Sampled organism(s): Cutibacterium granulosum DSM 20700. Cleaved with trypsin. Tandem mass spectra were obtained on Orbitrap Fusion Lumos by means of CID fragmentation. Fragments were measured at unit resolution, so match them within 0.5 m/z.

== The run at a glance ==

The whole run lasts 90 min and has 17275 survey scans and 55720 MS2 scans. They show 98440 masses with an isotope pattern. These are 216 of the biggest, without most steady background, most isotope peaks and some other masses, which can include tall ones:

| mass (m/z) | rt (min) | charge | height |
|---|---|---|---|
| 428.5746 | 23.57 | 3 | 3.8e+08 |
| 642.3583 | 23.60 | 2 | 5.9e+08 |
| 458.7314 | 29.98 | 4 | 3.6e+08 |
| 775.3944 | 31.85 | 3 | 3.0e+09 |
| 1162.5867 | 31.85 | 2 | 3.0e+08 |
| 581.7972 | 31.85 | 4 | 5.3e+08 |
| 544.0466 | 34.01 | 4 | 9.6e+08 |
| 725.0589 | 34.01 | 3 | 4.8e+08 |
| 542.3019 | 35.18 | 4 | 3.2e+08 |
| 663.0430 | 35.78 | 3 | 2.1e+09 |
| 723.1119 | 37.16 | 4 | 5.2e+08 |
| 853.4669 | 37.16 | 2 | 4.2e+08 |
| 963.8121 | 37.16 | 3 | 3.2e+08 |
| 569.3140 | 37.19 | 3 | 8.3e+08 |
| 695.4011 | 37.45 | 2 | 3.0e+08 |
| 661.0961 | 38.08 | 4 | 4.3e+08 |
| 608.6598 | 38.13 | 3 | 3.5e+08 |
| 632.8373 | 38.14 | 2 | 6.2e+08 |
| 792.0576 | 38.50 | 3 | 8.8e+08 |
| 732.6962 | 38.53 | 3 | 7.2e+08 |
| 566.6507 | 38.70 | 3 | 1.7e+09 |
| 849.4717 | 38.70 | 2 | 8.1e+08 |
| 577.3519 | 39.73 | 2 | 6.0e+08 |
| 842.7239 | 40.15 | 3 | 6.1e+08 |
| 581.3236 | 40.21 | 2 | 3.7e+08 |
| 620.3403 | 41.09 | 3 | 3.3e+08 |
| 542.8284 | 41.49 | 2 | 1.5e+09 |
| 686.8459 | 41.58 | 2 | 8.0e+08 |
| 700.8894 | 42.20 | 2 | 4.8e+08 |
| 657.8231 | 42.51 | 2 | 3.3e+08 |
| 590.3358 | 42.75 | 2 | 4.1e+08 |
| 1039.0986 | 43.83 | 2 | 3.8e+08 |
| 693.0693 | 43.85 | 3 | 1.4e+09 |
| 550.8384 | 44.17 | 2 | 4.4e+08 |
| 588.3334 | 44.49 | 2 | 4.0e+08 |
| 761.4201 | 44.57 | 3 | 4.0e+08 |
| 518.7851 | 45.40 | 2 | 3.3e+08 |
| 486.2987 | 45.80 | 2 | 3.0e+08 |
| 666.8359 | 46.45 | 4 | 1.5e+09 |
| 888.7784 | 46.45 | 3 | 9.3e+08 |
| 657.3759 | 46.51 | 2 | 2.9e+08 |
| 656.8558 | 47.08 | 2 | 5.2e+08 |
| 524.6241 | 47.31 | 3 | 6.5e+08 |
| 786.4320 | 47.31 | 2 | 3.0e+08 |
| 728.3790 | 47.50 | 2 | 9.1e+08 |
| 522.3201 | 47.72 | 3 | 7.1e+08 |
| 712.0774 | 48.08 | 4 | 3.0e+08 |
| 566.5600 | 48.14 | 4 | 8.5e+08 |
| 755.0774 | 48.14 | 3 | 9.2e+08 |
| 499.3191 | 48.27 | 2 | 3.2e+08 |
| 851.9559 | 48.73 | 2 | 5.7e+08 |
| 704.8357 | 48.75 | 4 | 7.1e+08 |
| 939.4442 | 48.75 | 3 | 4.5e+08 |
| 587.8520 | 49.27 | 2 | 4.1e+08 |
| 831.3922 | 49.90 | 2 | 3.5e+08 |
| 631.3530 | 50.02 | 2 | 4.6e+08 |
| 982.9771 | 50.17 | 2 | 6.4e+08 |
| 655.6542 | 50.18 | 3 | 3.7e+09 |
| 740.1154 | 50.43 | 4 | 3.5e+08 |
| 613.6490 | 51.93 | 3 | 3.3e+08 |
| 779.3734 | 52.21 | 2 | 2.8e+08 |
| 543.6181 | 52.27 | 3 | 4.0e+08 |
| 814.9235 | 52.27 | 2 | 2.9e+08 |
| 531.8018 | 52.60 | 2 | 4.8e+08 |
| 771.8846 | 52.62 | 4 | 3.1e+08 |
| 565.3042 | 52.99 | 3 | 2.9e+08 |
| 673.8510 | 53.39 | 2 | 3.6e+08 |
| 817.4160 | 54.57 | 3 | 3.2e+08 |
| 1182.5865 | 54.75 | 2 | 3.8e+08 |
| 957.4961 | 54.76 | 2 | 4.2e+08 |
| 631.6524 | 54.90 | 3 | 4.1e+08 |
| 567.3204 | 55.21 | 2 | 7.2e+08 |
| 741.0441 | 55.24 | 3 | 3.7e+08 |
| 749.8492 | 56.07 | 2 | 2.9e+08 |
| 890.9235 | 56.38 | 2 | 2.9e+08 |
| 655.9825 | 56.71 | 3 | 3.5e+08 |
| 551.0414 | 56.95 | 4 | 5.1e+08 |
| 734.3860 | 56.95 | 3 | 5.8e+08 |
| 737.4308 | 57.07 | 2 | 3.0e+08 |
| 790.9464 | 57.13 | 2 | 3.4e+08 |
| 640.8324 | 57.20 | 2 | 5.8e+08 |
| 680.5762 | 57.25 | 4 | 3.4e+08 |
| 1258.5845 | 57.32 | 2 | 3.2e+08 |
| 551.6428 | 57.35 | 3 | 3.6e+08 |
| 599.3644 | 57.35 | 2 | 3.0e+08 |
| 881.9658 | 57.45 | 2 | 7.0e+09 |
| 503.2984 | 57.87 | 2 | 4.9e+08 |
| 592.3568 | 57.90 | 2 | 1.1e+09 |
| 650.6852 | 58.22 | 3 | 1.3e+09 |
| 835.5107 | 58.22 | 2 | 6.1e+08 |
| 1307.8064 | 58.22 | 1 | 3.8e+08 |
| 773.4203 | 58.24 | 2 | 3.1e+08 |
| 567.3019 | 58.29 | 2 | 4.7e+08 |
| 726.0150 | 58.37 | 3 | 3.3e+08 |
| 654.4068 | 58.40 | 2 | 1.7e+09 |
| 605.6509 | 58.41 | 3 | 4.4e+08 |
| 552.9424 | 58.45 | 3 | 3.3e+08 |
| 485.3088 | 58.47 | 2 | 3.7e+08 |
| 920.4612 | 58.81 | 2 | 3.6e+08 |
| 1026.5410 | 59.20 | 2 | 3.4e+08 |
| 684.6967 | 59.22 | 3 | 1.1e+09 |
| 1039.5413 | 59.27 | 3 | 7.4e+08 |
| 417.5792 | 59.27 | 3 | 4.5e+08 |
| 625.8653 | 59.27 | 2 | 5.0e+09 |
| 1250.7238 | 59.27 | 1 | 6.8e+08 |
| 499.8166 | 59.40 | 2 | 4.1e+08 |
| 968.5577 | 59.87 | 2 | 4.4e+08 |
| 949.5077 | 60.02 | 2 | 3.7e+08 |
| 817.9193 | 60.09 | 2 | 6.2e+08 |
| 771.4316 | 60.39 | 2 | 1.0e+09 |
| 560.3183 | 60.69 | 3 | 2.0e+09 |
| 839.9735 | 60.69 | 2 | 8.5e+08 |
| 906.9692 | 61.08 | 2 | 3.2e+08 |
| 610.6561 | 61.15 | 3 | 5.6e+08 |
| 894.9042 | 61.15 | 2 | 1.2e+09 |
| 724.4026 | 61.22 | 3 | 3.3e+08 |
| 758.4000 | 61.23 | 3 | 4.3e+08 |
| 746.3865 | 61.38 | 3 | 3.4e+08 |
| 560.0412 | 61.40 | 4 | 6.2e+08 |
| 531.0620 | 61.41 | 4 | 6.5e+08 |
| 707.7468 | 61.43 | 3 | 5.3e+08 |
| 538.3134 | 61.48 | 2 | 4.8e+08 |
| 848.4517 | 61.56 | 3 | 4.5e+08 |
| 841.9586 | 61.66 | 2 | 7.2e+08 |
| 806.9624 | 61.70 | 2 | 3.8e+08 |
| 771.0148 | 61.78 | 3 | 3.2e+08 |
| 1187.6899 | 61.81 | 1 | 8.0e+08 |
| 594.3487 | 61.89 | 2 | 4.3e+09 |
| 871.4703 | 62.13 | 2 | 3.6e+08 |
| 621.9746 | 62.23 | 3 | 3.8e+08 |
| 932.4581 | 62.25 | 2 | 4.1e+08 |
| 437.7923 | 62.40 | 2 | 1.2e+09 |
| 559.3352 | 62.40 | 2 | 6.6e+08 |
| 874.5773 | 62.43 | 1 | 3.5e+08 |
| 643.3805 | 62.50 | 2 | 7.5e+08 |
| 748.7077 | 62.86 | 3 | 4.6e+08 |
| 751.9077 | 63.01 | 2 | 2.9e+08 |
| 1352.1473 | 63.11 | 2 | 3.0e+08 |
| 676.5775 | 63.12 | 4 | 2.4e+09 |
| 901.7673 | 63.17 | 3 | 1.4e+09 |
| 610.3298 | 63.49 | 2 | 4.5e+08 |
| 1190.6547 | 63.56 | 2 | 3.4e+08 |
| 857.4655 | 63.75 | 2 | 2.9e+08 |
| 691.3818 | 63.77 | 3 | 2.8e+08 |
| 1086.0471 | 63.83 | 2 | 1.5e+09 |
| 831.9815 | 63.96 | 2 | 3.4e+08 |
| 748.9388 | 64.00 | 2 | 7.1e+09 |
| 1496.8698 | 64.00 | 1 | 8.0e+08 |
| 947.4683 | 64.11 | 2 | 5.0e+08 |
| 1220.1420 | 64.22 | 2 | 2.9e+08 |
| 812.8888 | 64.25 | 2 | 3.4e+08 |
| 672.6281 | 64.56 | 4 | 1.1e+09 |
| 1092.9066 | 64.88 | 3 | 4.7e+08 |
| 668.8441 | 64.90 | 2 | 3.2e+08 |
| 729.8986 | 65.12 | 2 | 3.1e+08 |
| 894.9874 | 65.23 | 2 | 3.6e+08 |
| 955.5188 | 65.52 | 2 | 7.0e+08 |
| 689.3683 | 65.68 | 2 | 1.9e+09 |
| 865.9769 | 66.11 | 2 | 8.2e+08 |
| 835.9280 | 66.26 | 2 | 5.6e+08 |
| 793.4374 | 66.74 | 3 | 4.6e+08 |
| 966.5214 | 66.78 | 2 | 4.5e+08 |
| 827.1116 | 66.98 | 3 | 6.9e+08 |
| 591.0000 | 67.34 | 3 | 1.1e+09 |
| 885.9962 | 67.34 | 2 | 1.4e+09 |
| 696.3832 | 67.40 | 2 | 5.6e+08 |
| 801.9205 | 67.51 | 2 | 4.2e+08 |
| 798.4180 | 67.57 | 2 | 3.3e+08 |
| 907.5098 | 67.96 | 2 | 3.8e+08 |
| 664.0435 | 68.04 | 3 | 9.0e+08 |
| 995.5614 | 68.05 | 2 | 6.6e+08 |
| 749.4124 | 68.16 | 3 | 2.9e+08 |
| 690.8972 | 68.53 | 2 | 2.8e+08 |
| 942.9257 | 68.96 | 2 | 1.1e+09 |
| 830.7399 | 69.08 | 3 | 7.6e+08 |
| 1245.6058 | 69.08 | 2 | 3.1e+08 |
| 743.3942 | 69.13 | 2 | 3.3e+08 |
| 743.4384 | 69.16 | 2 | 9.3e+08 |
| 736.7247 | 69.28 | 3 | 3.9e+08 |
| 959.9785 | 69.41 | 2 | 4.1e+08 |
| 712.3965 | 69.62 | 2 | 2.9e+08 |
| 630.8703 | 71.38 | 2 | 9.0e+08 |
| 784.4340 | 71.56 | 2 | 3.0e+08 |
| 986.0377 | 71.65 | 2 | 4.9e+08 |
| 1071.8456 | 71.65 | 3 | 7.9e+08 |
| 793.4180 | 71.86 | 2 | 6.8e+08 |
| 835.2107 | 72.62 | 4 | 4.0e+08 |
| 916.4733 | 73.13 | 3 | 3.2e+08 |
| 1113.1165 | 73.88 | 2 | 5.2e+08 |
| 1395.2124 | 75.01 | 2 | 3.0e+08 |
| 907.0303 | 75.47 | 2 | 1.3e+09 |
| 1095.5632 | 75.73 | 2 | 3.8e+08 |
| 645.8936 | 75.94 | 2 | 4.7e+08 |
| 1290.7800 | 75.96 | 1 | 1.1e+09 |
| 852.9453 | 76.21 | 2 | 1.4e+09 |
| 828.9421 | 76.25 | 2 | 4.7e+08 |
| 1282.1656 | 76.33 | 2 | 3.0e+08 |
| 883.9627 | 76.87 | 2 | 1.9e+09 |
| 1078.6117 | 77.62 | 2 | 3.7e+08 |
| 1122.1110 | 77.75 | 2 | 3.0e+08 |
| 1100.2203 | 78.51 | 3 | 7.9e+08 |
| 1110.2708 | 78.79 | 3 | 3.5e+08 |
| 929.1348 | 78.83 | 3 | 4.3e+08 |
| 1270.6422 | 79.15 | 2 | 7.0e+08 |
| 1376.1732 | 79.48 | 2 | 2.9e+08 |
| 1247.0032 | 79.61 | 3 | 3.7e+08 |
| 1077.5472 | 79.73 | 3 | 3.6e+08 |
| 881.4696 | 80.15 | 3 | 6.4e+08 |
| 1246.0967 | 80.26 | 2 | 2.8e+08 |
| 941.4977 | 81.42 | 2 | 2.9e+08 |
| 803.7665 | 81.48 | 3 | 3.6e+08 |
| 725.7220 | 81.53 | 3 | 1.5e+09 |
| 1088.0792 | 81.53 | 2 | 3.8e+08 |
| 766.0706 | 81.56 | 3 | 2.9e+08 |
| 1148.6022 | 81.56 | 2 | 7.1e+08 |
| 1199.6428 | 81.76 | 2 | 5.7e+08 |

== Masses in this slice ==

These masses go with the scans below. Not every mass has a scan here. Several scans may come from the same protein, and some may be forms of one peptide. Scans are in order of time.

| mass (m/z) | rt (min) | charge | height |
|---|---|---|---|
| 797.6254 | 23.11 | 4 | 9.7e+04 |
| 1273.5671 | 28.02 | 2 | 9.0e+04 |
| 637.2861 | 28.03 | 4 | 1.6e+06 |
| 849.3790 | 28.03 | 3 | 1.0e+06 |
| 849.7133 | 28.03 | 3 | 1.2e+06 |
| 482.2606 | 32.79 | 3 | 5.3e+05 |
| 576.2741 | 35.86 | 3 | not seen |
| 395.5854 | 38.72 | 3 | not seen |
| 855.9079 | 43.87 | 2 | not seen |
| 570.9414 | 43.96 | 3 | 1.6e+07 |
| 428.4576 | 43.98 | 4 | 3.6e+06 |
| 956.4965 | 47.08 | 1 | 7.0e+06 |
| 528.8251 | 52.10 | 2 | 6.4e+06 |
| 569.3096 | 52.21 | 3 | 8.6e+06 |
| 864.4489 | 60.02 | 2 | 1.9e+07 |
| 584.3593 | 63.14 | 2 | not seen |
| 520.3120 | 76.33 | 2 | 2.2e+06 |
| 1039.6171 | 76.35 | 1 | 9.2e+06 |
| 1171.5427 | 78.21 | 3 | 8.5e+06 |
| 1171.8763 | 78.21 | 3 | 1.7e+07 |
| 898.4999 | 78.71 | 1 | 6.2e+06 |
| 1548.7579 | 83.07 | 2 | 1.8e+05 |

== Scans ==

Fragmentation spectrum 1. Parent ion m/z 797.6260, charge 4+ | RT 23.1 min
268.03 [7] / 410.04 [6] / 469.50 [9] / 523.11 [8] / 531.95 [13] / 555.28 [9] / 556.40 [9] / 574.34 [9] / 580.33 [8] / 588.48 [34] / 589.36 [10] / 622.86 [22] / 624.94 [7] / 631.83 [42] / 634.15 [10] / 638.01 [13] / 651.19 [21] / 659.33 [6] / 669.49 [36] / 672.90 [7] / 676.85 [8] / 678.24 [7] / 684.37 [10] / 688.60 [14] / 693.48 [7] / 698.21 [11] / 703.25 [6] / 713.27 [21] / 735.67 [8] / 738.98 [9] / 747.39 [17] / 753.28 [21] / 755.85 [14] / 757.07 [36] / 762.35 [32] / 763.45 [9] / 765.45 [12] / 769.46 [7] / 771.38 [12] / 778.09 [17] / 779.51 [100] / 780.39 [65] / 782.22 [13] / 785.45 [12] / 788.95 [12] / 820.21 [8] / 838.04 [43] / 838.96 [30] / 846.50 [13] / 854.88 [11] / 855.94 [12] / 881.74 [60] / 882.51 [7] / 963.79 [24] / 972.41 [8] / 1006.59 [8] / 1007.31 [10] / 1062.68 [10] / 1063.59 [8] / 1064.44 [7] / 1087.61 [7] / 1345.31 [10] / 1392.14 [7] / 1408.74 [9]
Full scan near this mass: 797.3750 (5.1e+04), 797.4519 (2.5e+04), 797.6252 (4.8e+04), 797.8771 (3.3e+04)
Peptide call: GLEHHEETELSYSSPDESGEVSKSEAKPK picked at isotope +1
Estimated confidence: fairly confident, 90%
Protein: Protein translocase subunit SecA (secA, U1GM93)
Peak labels: 659.33 (y6); 580.33 (y11++); 688.60 (y13++); 838.04 (y16++); 881.74 (y17++); 1006.59 (y19++); 574.34 (b5); 703.25 (b6); 531.95 (b9++); 588.48 (b10++); 631.83 (b11++); 713.27 (b12++); 757.07 (b13++); 676.85 (b18+++); 738.98 (b20+++); 555.28 (y5-NH3); 769.46 (y7-H2O); 556.40 (b5-H2O)

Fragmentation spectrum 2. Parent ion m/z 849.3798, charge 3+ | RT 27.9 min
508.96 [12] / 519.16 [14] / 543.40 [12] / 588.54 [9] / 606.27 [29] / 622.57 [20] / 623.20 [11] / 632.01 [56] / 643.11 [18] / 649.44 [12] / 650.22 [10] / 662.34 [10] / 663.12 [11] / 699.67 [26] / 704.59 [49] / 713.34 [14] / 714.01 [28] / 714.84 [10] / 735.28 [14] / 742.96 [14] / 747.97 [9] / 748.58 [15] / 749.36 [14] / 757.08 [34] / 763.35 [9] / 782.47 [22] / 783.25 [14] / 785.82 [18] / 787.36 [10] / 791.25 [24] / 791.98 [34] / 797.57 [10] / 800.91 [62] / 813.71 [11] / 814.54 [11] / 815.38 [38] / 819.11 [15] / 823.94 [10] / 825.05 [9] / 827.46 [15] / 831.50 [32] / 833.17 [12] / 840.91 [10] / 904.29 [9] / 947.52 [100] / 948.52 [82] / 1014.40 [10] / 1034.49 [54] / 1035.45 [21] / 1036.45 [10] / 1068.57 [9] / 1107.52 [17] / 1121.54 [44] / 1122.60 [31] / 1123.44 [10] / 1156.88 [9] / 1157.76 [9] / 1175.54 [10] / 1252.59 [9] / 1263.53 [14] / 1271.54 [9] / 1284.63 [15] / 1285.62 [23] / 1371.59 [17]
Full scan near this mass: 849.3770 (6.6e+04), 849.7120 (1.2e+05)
Peptide call: GLEHHEETELSYSSPDESGEVSK
Estimated confidence: confident, 99%
Protein: Protein translocase subunit SecA (secA, U1GM93)
Peak labels: 519.16 (y5); 606.27 (y6); 735.28 (y7); 947.52 (y9); 1034.49 (y10); 1121.54 (y11); 1284.63 (y12); 643.11 (y12++); 1371.59 (y13); 742.96 (y14++); 1175.54 (b10); 588.54 (b10++); 632.01 (b11++); 713.34 (b12++); 757.08 (b13++); 1014.40 (b18++); 1107.52 (b20++); 747.97 (b13-H2O++); 1035.45 (y10 13C); 1122.60 (y11 13C)

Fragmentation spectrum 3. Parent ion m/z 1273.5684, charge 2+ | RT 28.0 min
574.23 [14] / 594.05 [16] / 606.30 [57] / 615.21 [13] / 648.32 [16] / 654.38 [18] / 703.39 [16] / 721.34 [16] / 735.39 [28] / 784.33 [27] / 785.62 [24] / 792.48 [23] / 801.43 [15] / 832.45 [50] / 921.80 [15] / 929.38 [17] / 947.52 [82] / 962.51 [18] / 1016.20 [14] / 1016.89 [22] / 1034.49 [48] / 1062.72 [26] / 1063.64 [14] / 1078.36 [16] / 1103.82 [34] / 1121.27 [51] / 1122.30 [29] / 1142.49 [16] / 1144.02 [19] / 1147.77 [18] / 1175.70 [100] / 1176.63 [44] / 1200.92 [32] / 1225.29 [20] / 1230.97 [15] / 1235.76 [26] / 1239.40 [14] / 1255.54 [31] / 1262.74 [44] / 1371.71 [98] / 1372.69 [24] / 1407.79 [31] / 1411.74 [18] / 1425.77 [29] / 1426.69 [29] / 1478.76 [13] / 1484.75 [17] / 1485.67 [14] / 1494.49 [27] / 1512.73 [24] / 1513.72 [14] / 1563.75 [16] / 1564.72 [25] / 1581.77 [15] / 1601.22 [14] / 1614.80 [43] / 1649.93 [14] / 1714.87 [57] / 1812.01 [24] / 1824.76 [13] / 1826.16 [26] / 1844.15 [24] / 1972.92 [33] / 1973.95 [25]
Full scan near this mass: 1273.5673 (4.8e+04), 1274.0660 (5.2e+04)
Same neutral mass as scan 2, in a different charge state and at about the same time. The peaks in common include scan 2's b10, y6, y7, y9, y10, y11 and y13.
Peptide call: GLEHHEETELSYSSPDESGEVSK
Estimated confidence: confident, 99%
Protein: Protein translocase subunit SecA (secA, U1GM93)
Peak labels: 606.30 (y6); 735.39 (y7); 947.52 (y9); 1034.49 (y10); 1121.27 (y11); 1371.71 (y13); 1484.75 (y14); 1714.87 (y16); 1972.92 (y18); 574.23 (b5); 703.39 (b6); 832.45 (b7); 1062.72 (b9); 1175.70 (b10); 1262.74 (b11); 1425.77 (b12); 1512.73 (b13); 1812.01 (b16); 1200.92 (b22++); 1407.79 (b12-H2O); 1581.77 (b14-H2O); 1147.77 (a10); 1063.64 (b9 13C); 1122.30 (y11 13C); 1176.63 (b10 13C); 1372.69 (y13 13C); 1426.69 (b12 13C); 1485.67 (y14 13C); 1513.72 (b13 13C); 1973.95 (y18 13C)

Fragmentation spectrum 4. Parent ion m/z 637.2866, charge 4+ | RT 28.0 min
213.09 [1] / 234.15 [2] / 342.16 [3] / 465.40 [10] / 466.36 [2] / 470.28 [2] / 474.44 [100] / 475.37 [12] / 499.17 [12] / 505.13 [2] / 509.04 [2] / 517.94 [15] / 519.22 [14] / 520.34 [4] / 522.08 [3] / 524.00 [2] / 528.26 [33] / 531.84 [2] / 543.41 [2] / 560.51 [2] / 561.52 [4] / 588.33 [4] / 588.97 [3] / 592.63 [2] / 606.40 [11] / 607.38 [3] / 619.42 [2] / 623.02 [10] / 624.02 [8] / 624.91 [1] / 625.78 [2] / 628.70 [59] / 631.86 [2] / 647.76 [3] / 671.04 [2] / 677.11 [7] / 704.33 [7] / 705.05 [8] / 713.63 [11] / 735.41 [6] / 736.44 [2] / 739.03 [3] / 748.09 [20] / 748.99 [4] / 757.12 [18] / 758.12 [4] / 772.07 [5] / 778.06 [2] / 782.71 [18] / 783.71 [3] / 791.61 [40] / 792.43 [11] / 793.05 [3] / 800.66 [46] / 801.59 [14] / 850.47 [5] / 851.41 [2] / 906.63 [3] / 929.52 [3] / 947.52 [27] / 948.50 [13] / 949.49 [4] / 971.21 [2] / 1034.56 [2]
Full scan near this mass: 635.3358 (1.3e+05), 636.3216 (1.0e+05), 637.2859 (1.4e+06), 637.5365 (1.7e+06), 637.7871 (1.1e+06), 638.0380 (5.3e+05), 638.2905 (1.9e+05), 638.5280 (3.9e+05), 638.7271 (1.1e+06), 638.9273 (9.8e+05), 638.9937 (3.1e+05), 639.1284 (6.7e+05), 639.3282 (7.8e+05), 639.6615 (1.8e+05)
The same neutral mass as scan 2, at another charge and at about the same time. The peaks in common include that scan's b12++, b13++, y5, y6, y7 and y9.
Peptide call: GLEHHEETELSYSSPDESGEVSK
Estimated confidence: confident, 99%
Protein: Protein translocase subunit SecA (secA, U1GM93)
Peak labels: 519.22 (y5); 606.40 (y6); 735.41 (y7); 850.47 (y8); 947.52 (y9); 474.44 (y9++); 517.94 (y10++); 561.52 (y11++); 713.63 (b12++); 757.12 (b13++); 800.66 (b14++); 906.63 (b16++); 971.21 (b17++); 929.52 (y9-H2O); 623.02 (b11-H2O++); 748.09 (b13-H2O++); 791.61 (b14-H2O++); 520.34 (y5 13C); 607.38 (y6 13C); 736.44 (y7 13C); 851.41 (y8 13C); 948.50 (y9 13C)

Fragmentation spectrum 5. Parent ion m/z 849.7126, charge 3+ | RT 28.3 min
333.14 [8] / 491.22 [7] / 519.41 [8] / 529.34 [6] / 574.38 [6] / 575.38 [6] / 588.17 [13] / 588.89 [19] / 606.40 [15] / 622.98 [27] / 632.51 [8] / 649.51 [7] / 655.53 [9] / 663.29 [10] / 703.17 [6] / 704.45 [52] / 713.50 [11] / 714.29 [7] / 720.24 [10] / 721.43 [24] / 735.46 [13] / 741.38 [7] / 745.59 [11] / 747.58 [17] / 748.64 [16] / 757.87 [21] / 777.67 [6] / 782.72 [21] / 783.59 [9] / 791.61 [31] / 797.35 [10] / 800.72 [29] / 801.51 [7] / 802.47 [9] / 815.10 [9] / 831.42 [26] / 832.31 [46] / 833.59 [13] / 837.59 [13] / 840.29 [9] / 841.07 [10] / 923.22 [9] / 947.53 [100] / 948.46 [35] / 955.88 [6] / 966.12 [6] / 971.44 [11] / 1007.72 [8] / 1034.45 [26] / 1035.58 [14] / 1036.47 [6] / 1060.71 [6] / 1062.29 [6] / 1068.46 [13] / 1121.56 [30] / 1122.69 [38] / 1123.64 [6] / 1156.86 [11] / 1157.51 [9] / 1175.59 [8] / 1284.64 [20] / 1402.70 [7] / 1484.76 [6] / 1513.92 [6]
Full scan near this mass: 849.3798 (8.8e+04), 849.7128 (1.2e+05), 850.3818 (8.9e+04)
Peptide call: GLEHHEETELSYSSPDESGEVSK picked at isotope +1
Estimated confidence: confident, 99%
Protein: Protein translocase subunit SecA (secA, U1GM93)
Peak labels: 333.14 (y3); 519.41 (y5); 606.40 (y6); 735.46 (y7); 947.53 (y9); 1034.45 (y10); 1121.56 (y11); 1284.64 (y12); 1484.76 (y14); 574.38 (b5); 832.31 (b7); 1175.59 (b10); 713.50 (b12++); 622.98 (b11-H2O++); 791.61 (b14-H2O++); 704.45 (b12-H2O++ or y19+++); 800.72 (b14++ or b22+++); 948.46 (y9 13C); 1035.58 (y10 13C)

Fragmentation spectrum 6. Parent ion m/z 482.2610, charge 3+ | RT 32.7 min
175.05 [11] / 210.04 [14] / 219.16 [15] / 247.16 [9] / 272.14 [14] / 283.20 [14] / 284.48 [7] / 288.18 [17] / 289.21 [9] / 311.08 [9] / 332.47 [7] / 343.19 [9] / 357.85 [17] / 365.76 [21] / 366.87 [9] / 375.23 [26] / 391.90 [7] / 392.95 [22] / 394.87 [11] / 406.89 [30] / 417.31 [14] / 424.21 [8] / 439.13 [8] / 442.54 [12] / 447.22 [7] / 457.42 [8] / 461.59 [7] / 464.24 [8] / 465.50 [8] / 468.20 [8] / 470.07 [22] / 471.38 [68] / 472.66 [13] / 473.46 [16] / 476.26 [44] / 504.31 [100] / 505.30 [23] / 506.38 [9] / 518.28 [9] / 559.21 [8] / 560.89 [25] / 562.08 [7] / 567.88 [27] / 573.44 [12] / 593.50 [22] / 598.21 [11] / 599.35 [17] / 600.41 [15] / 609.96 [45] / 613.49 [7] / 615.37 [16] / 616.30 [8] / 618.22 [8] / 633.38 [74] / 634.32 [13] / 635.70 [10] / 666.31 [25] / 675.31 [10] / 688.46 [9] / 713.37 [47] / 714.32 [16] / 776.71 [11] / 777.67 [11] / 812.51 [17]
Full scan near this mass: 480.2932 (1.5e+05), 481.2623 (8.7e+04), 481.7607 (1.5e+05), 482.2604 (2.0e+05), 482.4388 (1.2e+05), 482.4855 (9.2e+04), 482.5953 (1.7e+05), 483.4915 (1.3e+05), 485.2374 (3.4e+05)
Peptide call: KVLEGADVESELR
Estimated confidence: confident, 99%
Protein: Protein translocase subunit SecA (secA, U1GM93)
Peak labels: 175.05 (y1); 288.18 (y2); 417.31 (y3); 504.31 (y4); 633.38 (y5); 424.21 (y7++); 713.37 (b7); 812.51 (b8); 406.89 (b8++); 471.38 (b9++); 615.37 (y5-H2O); 476.26 (p-H2O+++); 505.30 (y4 13C); 634.32 (y5 13C); 714.32 (b7 13C)

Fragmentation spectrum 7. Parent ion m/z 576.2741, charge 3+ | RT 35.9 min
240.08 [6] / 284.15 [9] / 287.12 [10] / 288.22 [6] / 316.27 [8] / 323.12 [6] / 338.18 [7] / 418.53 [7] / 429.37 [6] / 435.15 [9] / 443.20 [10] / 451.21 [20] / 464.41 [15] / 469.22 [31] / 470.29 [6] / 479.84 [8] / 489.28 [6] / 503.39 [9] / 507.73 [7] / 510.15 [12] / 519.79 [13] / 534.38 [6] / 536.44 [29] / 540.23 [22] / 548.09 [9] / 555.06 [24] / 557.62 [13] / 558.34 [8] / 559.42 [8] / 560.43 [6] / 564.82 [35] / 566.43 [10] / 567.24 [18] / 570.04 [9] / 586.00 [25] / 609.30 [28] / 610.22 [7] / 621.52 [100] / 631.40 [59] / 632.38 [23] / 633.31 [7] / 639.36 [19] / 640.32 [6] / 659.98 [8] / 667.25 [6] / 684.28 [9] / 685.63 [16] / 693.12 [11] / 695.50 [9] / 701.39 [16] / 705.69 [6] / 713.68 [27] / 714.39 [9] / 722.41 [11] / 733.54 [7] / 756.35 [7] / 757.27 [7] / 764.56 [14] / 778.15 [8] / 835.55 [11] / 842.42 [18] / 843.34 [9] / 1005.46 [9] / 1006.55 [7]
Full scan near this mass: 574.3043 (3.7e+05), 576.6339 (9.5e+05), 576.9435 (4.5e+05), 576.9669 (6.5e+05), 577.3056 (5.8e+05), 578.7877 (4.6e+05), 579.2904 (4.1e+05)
Peptide call: WREHLYEM[+15.9949]DYLR
Estimated confidence: confident, 99%
Protein: Protein translocase subunit SecA (secA, U1GM93)
Peak labels: 451.21 (y3); 566.43 (y4); 842.42 (y6); 1005.46 (y7); 503.39 (y7++); 693.12 (y10++); 609.30 (b4); 722.41 (b5); 443.20 (b6++); 507.73 (b7++); 610.22 (b4 13C); 843.34 (y6 13C); 1006.55 (y7 13C)

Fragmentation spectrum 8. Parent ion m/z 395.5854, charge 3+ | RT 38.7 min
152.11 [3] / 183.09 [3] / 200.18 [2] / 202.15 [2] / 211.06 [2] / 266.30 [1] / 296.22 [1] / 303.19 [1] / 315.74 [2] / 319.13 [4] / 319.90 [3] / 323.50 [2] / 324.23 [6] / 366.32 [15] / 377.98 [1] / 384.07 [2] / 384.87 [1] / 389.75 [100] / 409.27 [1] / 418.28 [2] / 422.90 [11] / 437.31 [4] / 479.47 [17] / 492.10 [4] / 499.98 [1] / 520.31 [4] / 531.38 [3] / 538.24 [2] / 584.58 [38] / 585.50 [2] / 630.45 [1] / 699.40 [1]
Peptide call: QVLLTVLDRK
Estimated confidence: confident, 99%
Protein: Protein translocase subunit SecA (secA, U1GM93)
Peak labels: 152.11 (y2++); 531.38 (y4); 315.74 (y5++); 366.32 (y6++); 422.90 (y7++); 479.47 (y8++); 324.23 (b3-NH3); 437.31 (b4-NH3); 389.75 (p-H2O+++)

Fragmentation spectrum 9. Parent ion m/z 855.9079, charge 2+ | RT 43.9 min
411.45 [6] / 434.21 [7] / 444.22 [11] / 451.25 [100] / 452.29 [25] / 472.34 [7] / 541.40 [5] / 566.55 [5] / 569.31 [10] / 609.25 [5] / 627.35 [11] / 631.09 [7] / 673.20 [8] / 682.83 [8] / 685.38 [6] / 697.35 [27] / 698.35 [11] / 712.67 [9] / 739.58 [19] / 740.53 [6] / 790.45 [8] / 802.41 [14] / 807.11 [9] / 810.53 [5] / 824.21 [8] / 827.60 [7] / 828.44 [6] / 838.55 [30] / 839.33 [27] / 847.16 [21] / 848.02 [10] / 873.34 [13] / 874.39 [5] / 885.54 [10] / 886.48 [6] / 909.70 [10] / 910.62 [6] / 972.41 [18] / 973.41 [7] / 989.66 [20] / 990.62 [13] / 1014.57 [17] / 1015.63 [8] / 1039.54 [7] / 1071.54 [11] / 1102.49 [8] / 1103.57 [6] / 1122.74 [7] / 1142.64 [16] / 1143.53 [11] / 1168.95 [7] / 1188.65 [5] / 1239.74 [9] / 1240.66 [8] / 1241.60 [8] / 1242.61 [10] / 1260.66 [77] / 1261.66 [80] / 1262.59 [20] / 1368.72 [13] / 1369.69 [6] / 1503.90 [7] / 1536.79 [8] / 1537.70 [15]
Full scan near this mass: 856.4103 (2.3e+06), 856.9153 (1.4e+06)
Against scan 7, this peptide measures about 16.00 Da lighter. Shared peaks include that scan's b4, y3 and y4. Moved by the same mass: that scan's y7 to 989.66.
Peptide call: WREHLYEMDYLR
Estimated confidence: confident, 99%
Protein: Protein translocase subunit SecA (secA, U1GM93)
Peak labels: 451.25 (y3); 566.55 (y4); 697.35 (y5); 989.66 (y7); 1102.49 (y8); 1239.74 (y9); 1368.72 (y10); 472.34 (b3); 609.25 (b4); 885.54 (b6); 1014.57 (b7); 1260.66 (b9); 712.67 (b10++); 1536.79 (b11); 972.41 (y7-NH3); 1242.61 (b9-H2O); 444.22 (a3); 847.16 (p-H2O++); 452.29 (y3 13C); 698.35 (y5 13C); 886.48 (b6 13C); 973.41 (y7-NH3 13C); 990.62 (y7 13C); 1015.63 (b7 13C); 1103.57 (y8 13C); 1240.66 (y9 13C); 1369.69 (y10 13C)

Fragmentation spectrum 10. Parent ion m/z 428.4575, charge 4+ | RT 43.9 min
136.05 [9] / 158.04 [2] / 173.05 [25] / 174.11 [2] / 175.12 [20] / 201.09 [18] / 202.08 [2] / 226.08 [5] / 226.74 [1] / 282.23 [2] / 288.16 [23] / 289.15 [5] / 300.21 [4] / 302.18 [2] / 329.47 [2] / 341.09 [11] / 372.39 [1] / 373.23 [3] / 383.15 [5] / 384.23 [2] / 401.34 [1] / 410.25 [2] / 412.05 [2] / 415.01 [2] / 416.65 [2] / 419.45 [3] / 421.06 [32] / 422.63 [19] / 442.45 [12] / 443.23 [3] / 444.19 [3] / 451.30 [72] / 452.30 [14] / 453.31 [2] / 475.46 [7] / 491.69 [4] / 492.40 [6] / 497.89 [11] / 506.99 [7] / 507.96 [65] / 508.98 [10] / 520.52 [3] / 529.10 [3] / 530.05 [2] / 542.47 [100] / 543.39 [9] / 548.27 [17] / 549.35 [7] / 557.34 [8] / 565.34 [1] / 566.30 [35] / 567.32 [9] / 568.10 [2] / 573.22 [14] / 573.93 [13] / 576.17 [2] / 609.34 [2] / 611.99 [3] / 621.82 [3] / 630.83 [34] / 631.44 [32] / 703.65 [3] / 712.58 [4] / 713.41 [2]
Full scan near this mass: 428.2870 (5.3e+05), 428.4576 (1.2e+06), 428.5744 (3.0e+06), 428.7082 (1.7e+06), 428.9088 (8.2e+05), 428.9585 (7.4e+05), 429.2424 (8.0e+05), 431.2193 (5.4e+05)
The same neutral mass as scan 9, at another charge and at about the same time. The peaks in common include scan 9's b10++, y3 and y4.
Peptide call: WREHLYEMDYLR
Estimated confidence: confident, 99%
Protein: Protein translocase subunit SecA (secA, U1GM93)
Peak labels: 175.12 (y1); 288.16 (y2); 451.30 (y3); 566.30 (y4); 507.96 (b7++); 573.22 (b8++); 630.83 (b9++); 421.06 (b9+++); 712.58 (b10++); 548.27 (y4-H2O); 444.19 (a3); 136.05 (Imm-Y); 452.30 (y3 13C); 567.32 (y4 13C)

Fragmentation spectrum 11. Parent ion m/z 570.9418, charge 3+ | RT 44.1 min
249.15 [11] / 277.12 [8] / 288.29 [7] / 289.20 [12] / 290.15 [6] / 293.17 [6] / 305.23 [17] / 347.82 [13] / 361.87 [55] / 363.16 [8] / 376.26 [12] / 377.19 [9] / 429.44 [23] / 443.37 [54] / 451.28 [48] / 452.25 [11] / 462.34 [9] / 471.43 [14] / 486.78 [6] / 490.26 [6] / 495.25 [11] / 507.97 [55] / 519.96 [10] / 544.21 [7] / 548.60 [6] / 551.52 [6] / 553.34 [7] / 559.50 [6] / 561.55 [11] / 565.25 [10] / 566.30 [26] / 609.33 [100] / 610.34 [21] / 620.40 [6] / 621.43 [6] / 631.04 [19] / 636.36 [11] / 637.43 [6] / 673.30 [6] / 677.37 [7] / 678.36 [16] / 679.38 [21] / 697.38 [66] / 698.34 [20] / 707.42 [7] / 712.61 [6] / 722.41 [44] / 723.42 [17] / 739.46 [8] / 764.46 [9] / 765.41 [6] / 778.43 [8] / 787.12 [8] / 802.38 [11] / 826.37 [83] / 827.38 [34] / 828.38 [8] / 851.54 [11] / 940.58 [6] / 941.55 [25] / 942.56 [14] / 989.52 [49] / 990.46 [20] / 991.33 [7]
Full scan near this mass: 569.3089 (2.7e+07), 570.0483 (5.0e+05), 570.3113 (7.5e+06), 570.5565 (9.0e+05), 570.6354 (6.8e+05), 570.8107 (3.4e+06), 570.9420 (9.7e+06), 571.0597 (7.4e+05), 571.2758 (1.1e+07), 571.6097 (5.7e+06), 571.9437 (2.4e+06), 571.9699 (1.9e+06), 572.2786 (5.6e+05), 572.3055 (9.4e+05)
The same neutral mass as scan 9, at another charge and at about the same time. Shared peaks include scan 9's b4, b10++, y3, y4, y5 and y7.
Peptide call: WREHLYEMDYLR
Estimated confidence: confident, 99%
Protein: Protein translocase subunit SecA (secA, U1GM93)
Peak labels: 288.29 (y2); 451.28 (y3); 566.30 (y4); 697.38 (y5); 826.37 (y6); 989.52 (y7); 495.25 (y7++); 620.40 (y9++); 609.33 (b4); 305.23 (b4++); 722.41 (b5); 361.87 (b5++); 443.37 (b6++); 507.97 (b7++); 631.04 (b9++); 712.61 (b10++); 679.38 (y5-H2O); 452.25 (y3 13C); 610.34 (b4 13C); 698.34 (y5 13C); 723.42 (b5 13C); 827.38 (y6 13C); 990.46 (y7 13C)

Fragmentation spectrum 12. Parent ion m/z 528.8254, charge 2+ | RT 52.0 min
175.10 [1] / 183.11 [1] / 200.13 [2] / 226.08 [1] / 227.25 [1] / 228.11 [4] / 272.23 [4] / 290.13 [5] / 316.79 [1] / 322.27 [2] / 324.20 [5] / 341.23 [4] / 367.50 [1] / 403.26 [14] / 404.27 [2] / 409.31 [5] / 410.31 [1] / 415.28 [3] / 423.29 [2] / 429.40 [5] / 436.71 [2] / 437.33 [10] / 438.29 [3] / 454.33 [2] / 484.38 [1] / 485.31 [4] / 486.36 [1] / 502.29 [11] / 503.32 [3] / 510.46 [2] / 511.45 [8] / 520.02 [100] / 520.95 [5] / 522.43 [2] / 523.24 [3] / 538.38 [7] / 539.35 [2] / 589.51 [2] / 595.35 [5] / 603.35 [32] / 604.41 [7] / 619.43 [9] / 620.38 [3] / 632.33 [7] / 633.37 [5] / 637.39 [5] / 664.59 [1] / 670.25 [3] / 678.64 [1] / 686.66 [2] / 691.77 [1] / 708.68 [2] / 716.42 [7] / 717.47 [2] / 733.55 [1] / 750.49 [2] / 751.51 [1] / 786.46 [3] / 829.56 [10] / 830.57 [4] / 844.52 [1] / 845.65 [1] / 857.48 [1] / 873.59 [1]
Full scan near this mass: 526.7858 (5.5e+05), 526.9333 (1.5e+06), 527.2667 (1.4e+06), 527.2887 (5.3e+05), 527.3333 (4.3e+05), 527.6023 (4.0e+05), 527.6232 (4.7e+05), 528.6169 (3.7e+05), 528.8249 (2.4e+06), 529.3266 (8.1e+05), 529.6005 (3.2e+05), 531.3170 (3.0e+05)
Peptide call: QVLLTVLDR
Estimated confidence: confident, 99%
Protein: Protein translocase subunit SecA (secA, U1GM93)
Peak labels: 290.13 (y2); 403.26 (y3); 502.29 (y4); 603.35 (y5); 716.42 (y6); 829.56 (y7); 415.28 (y7++); 228.11 (b2); 341.23 (b3); 454.33 (b4); 272.23 (y2-H2O); 485.31 (y4-NH3); 324.20 (b3-NH3); 437.33 (b4-NH3); 538.38 (b5-NH3); 637.39 (b6-NH3); 750.49 (b7-NH3); 200.13 (a2); 520.02 (p-H2O++); 404.27 (y3 13C); 438.29 (b4-NH3 13C); 486.36 (y4-NH3 13C); 503.32 (y4 13C); 539.35 (b5-NH3 13C); 604.41 (y5 13C); 717.47 (y6 13C); 751.51 (b7-NH3 13C); 830.57 (y7 13C)

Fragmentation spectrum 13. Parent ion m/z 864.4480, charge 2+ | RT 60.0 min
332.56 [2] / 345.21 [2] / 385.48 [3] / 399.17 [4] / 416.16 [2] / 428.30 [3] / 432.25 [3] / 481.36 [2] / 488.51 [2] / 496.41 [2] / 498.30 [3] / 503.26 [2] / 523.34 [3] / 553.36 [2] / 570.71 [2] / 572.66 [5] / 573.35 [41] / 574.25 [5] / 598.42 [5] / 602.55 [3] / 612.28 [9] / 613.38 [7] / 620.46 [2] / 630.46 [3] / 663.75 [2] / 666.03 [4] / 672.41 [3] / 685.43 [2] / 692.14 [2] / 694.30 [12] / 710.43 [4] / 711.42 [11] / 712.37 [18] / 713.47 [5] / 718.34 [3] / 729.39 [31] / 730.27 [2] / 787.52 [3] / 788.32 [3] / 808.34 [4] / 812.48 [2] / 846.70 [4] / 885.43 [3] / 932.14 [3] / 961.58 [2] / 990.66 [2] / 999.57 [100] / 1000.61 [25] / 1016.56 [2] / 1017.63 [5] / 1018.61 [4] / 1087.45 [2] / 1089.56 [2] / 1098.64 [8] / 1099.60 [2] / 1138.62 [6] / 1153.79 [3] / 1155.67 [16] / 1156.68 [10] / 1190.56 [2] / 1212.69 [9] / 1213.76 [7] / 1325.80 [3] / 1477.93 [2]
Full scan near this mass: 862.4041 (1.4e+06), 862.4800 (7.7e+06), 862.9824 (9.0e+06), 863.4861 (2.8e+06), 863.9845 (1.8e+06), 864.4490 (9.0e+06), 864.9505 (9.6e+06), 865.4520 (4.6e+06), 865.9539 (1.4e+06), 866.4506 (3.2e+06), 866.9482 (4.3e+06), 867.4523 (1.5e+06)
Peptide call: AMVTLNVPDDVPLESK
Estimated confidence: confident, 99%
Protein: Protein translocase subunit SecA (secA, U1GM93)
Peak labels: 573.35 (y5); 672.41 (y6); 787.52 (y7); 999.57 (y9); 1098.64 (y10); 1212.69 (y11); 1325.80 (y12); 630.46 (b6); 729.39 (b7); 1155.67 (b11); 345.21 (y3-H2O); 885.43 (y8-NH3); 498.30 (b5-H2O); 612.28 (b6-H2O); 711.42 (b7-H2O); 712.37 (b7-NH3); 1138.62 (b11-NH3); 574.25 (y5 13C); 713.47 (b7-NH3 13C); 730.27 (b7 13C); 1000.61 (y9 13C); 1099.60 (y10 13C); 1156.68 (b11 13C); 1213.76 (y11 13C)

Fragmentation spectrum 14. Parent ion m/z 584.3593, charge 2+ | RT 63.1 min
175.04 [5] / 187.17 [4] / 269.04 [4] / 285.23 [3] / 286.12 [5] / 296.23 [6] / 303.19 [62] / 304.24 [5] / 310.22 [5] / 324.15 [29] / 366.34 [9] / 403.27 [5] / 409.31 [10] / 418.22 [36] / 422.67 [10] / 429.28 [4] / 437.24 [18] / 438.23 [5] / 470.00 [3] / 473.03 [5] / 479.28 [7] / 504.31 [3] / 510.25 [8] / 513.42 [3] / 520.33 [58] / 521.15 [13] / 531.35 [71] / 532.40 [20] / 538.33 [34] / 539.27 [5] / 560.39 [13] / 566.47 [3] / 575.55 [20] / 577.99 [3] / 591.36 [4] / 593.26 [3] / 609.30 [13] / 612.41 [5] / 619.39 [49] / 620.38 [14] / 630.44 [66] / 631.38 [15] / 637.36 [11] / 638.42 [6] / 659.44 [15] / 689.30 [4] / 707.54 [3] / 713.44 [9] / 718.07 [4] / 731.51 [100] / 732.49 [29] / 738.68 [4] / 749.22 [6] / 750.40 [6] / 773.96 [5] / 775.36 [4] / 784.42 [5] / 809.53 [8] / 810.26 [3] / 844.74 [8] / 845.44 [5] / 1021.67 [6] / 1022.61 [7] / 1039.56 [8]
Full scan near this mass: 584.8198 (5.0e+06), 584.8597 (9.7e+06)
Compared with scan 8, the neutral mass is about 17.03 Da lighter. The peaks in common include that scan's y4, y6++, y7++ and y8++.
Peptide call: [-17.0265]-QVLLTVLDRK
Estimated confidence: confident, 99%
Protein: Protein translocase subunit SecA (secA, U1GM93)
Peak labels: 303.19 (y2); 418.22 (y3); 531.35 (y4); 630.44 (y5); 731.51 (y6); 366.34 (y6++); 422.67 (y7++); 479.28 (y8++); 324.15 (b3); 437.24 (b4); 538.33 (b5); 637.36 (b6); 1021.67 (b9); 285.23 (y2-H2O); 286.12 (y2-NH3); 612.41 (y5-H2O); 713.44 (y6-H2O); 1039.56 (y9-NH3); 520.33 (b5-H2O); 619.39 (b6-H2O); 296.23 (a3); 409.31 (a4); 575.55 (p-H2O++); 438.23 (b4 13C); 521.15 (b5-H2O 13C); 532.40 (y4 13C); 539.27 (b5 13C); 631.38 (y5 13C); 638.42 (b6 13C)

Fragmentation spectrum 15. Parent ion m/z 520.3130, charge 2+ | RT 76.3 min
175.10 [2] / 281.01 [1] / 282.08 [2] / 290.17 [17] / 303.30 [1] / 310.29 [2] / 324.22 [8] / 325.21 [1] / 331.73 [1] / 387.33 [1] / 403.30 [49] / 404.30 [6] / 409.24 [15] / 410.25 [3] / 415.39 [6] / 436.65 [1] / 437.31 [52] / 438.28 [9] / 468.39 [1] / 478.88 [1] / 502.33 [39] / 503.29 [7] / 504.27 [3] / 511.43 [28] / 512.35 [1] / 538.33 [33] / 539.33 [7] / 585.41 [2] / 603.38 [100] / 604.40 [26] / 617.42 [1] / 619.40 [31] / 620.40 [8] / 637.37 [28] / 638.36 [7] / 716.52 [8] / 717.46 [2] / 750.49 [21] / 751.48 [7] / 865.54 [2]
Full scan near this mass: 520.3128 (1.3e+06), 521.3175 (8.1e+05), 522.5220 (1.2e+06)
Compared with scan 12, the neutral mass is about 17.02 Da lighter. Recurring here: scan 12's y2, y3, y4, y5, y6 and y7++. Shifted by that mass: that scan's b3 to 324.22, b4 to 437.31.
Peptide call: [-17.0265]-QVLLTVLDR
Estimated confidence: confident, 99%
Protein: Protein translocase subunit SecA (secA, U1GM93)
Peak labels: 175.10 (y1); 290.17 (y2); 403.30 (y3); 502.33 (y4); 603.38 (y5); 716.52 (y6); 415.39 (y7++); 324.22 (b3); 437.31 (b4); 538.33 (b5); 637.37 (b6); 750.49 (b7); 865.54 (b8); 619.40 (b6-H2O); 409.24 (a4); 511.43 (p-H2O++); 404.30 (y3 13C); 438.28 (b4 13C); 503.29 (y4 13C); 539.33 (b5 13C); 604.40 (y5 13C); 638.36 (b6 13C); 717.46 (y6 13C); 751.48 (b7 13C)

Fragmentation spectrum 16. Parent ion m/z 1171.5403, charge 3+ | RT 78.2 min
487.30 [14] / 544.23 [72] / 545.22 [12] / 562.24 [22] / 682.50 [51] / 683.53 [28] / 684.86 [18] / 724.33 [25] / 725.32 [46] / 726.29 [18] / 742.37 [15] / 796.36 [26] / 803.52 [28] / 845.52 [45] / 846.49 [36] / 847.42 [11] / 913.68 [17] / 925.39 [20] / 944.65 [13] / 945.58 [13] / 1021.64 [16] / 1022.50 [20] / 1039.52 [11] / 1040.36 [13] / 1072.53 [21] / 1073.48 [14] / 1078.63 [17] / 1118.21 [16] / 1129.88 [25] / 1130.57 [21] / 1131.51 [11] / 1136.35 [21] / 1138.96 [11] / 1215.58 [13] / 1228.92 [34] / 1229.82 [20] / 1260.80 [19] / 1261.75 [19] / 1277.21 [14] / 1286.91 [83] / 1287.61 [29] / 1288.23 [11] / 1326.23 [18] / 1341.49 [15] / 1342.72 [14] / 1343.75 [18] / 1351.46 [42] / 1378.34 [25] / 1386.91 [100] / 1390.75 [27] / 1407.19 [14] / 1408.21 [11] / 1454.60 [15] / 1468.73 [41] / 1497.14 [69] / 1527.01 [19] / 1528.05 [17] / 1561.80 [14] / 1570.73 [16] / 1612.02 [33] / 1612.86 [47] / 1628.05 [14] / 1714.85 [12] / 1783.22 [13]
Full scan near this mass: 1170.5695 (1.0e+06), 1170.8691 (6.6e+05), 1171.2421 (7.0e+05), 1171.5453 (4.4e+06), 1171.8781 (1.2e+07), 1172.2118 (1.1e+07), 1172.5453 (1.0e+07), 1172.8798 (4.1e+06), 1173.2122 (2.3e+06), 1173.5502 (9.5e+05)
Peptide call: QYTEGYAEDWDLDTLWHEMGQVYPVELPK
Estimated confidence: fairly confident, 90%
Protein: Protein translocase subunit SecA (secA, U1GM93)
Peak labels: 682.50 (y6); 845.52 (y7); 944.65 (y8); 1072.53 (y9); 1129.88 (y10); 1260.80 (y11); 1527.01 (y13); 913.68 (y15++); 1021.64 (y17++); 1228.92 (y20++); 742.37 (b6); 562.24 (b5-NH3); 724.33 (b6-H2O); 725.32 (b6-NH3); 796.36 (b7-NH3); 925.39 (b8-NH3); 1039.52 (b9-H2O); 1040.36 (b9-NH3); 1454.60 (b12-NH3); 1118.21 (b18-H2O++); 1407.19 (b23-H2O++); 1215.58 (a10); 683.53 (y6 13C); 726.29 (b6-NH3 13C); 1073.48 (y9 13C); 1528.05 (y13 13C)

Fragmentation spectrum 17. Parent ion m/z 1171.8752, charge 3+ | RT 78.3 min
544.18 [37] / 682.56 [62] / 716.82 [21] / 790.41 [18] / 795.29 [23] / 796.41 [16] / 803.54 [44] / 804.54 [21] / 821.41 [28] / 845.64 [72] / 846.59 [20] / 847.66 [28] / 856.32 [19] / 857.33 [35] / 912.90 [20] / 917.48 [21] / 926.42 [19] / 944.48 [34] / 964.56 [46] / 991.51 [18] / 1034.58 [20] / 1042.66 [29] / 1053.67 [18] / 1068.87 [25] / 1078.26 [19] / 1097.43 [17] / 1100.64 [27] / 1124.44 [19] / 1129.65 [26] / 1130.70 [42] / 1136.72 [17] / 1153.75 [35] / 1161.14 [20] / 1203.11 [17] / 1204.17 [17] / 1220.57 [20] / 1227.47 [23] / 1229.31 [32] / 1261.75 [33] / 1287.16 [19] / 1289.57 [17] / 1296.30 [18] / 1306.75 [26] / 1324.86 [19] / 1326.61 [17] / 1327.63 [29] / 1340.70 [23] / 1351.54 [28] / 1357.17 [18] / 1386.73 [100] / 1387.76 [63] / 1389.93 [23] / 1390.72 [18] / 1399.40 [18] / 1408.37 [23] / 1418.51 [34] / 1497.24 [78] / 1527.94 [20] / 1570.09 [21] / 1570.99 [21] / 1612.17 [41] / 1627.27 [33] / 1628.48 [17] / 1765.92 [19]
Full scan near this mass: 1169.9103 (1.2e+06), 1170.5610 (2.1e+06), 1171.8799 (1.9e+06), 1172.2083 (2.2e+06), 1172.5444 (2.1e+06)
Against scan 16, the neutral mass is about 1.00 Da heavier. Shared peaks include that scan's y6, y7, y8 and y20++.
Peptide call: QYTEGYAEDWDLDTLWHEMGQ[+0.9840]VYPVELPK
Estimated confidence: fairly confident, 95%
Protein: Protein translocase subunit SecA (secA, U1GM93)
Peak labels: 682.56 (y6); 845.64 (y7); 944.48 (y8); 1130.70 (y10); 1261.75 (y11); 1527.94 (y13); 857.33 (y14++); 964.56 (y16++); 1229.31 (y20++); 1351.54 (y22++); 1386.73 (y23++); 1612.17 (y27++); 1129.65 (y28+++); 1340.70 (b11-H2O); 1053.67 (b17-H2O++); 846.59 (y7 13C)

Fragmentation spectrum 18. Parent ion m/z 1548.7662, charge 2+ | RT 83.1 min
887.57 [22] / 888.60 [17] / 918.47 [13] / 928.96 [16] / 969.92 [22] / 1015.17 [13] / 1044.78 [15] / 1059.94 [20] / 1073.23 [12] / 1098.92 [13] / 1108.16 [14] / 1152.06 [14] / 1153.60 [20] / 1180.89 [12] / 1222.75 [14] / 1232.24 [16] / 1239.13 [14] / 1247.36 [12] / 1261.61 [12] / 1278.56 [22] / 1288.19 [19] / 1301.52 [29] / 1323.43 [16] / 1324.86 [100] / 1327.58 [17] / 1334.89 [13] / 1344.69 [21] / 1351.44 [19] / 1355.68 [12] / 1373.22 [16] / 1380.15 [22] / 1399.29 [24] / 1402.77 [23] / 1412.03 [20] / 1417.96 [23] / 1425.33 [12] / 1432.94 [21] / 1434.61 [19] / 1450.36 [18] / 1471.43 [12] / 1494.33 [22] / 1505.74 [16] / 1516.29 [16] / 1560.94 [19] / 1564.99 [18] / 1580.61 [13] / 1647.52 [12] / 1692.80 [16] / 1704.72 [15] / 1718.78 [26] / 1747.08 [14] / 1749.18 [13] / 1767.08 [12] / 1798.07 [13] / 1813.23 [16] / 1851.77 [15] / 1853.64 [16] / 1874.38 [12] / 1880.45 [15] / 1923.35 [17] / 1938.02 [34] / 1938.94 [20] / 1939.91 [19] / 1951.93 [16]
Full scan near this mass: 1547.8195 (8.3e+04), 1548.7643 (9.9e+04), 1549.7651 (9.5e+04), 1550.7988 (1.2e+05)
Peptide call: no confident match

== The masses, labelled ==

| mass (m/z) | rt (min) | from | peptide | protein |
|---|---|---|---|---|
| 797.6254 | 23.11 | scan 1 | GLEHHEETELSYSSPDESGEVSKSEAKPK picked at isotope +1 | secA |
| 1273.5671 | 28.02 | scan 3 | GLEHHEETELSYSSPDESGEVSK | secA |
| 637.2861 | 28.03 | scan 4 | GLEHHEETELSYSSPDESGEVSK | secA |
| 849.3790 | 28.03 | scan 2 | GLEHHEETELSYSSPDESGEVSK | secA |
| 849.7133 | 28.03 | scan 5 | GLEHHEETELSYSSPDESGEVSK picked at isotope +1 | secA |
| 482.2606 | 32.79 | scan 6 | KVLEGADVESELR | secA |
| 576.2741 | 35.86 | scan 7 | WREHLYEM[+15.9949]DYLR | secA |
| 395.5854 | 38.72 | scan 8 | QVLLTVLDRK | secA |
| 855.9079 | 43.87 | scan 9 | WREHLYEMDYLR | secA |
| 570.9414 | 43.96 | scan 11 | WREHLYEMDYLR | secA |
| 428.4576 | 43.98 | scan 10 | WREHLYEMDYLR | secA |
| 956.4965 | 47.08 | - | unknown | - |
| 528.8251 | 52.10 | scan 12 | QVLLTVLDR | secA |
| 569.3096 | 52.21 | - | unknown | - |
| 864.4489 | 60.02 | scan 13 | AMVTLNVPDDVPLESK | secA |
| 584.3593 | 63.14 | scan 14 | [-17.0265]-QVLLTVLDRK | secA |
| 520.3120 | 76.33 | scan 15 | [-17.0265]-QVLLTVLDR | secA |
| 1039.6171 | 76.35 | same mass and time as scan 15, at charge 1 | [-17.0265]-QVLLTVLDR | secA |
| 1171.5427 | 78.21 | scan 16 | QYTEGYAEDWDLDTLWHEMGQVYPVELPK | secA |
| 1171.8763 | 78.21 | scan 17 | QYTEGYAEDWDLDTLWHEMGQ[+0.9840]VYPVELPK | secA |
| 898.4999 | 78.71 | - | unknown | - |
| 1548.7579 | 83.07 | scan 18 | unknown | - |

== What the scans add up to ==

- Scans 1, 2, 3, 4, 5, 6, 7, 8, 9, 10, 11, 12, 13, 14, 15, 16 and 17: 8 peptides of Protein translocase subunit SecA (secA, U1GM93). These scans cover residues 601-616, 660-672, 685-713, 755-776 and 853-881 of its 913 residues.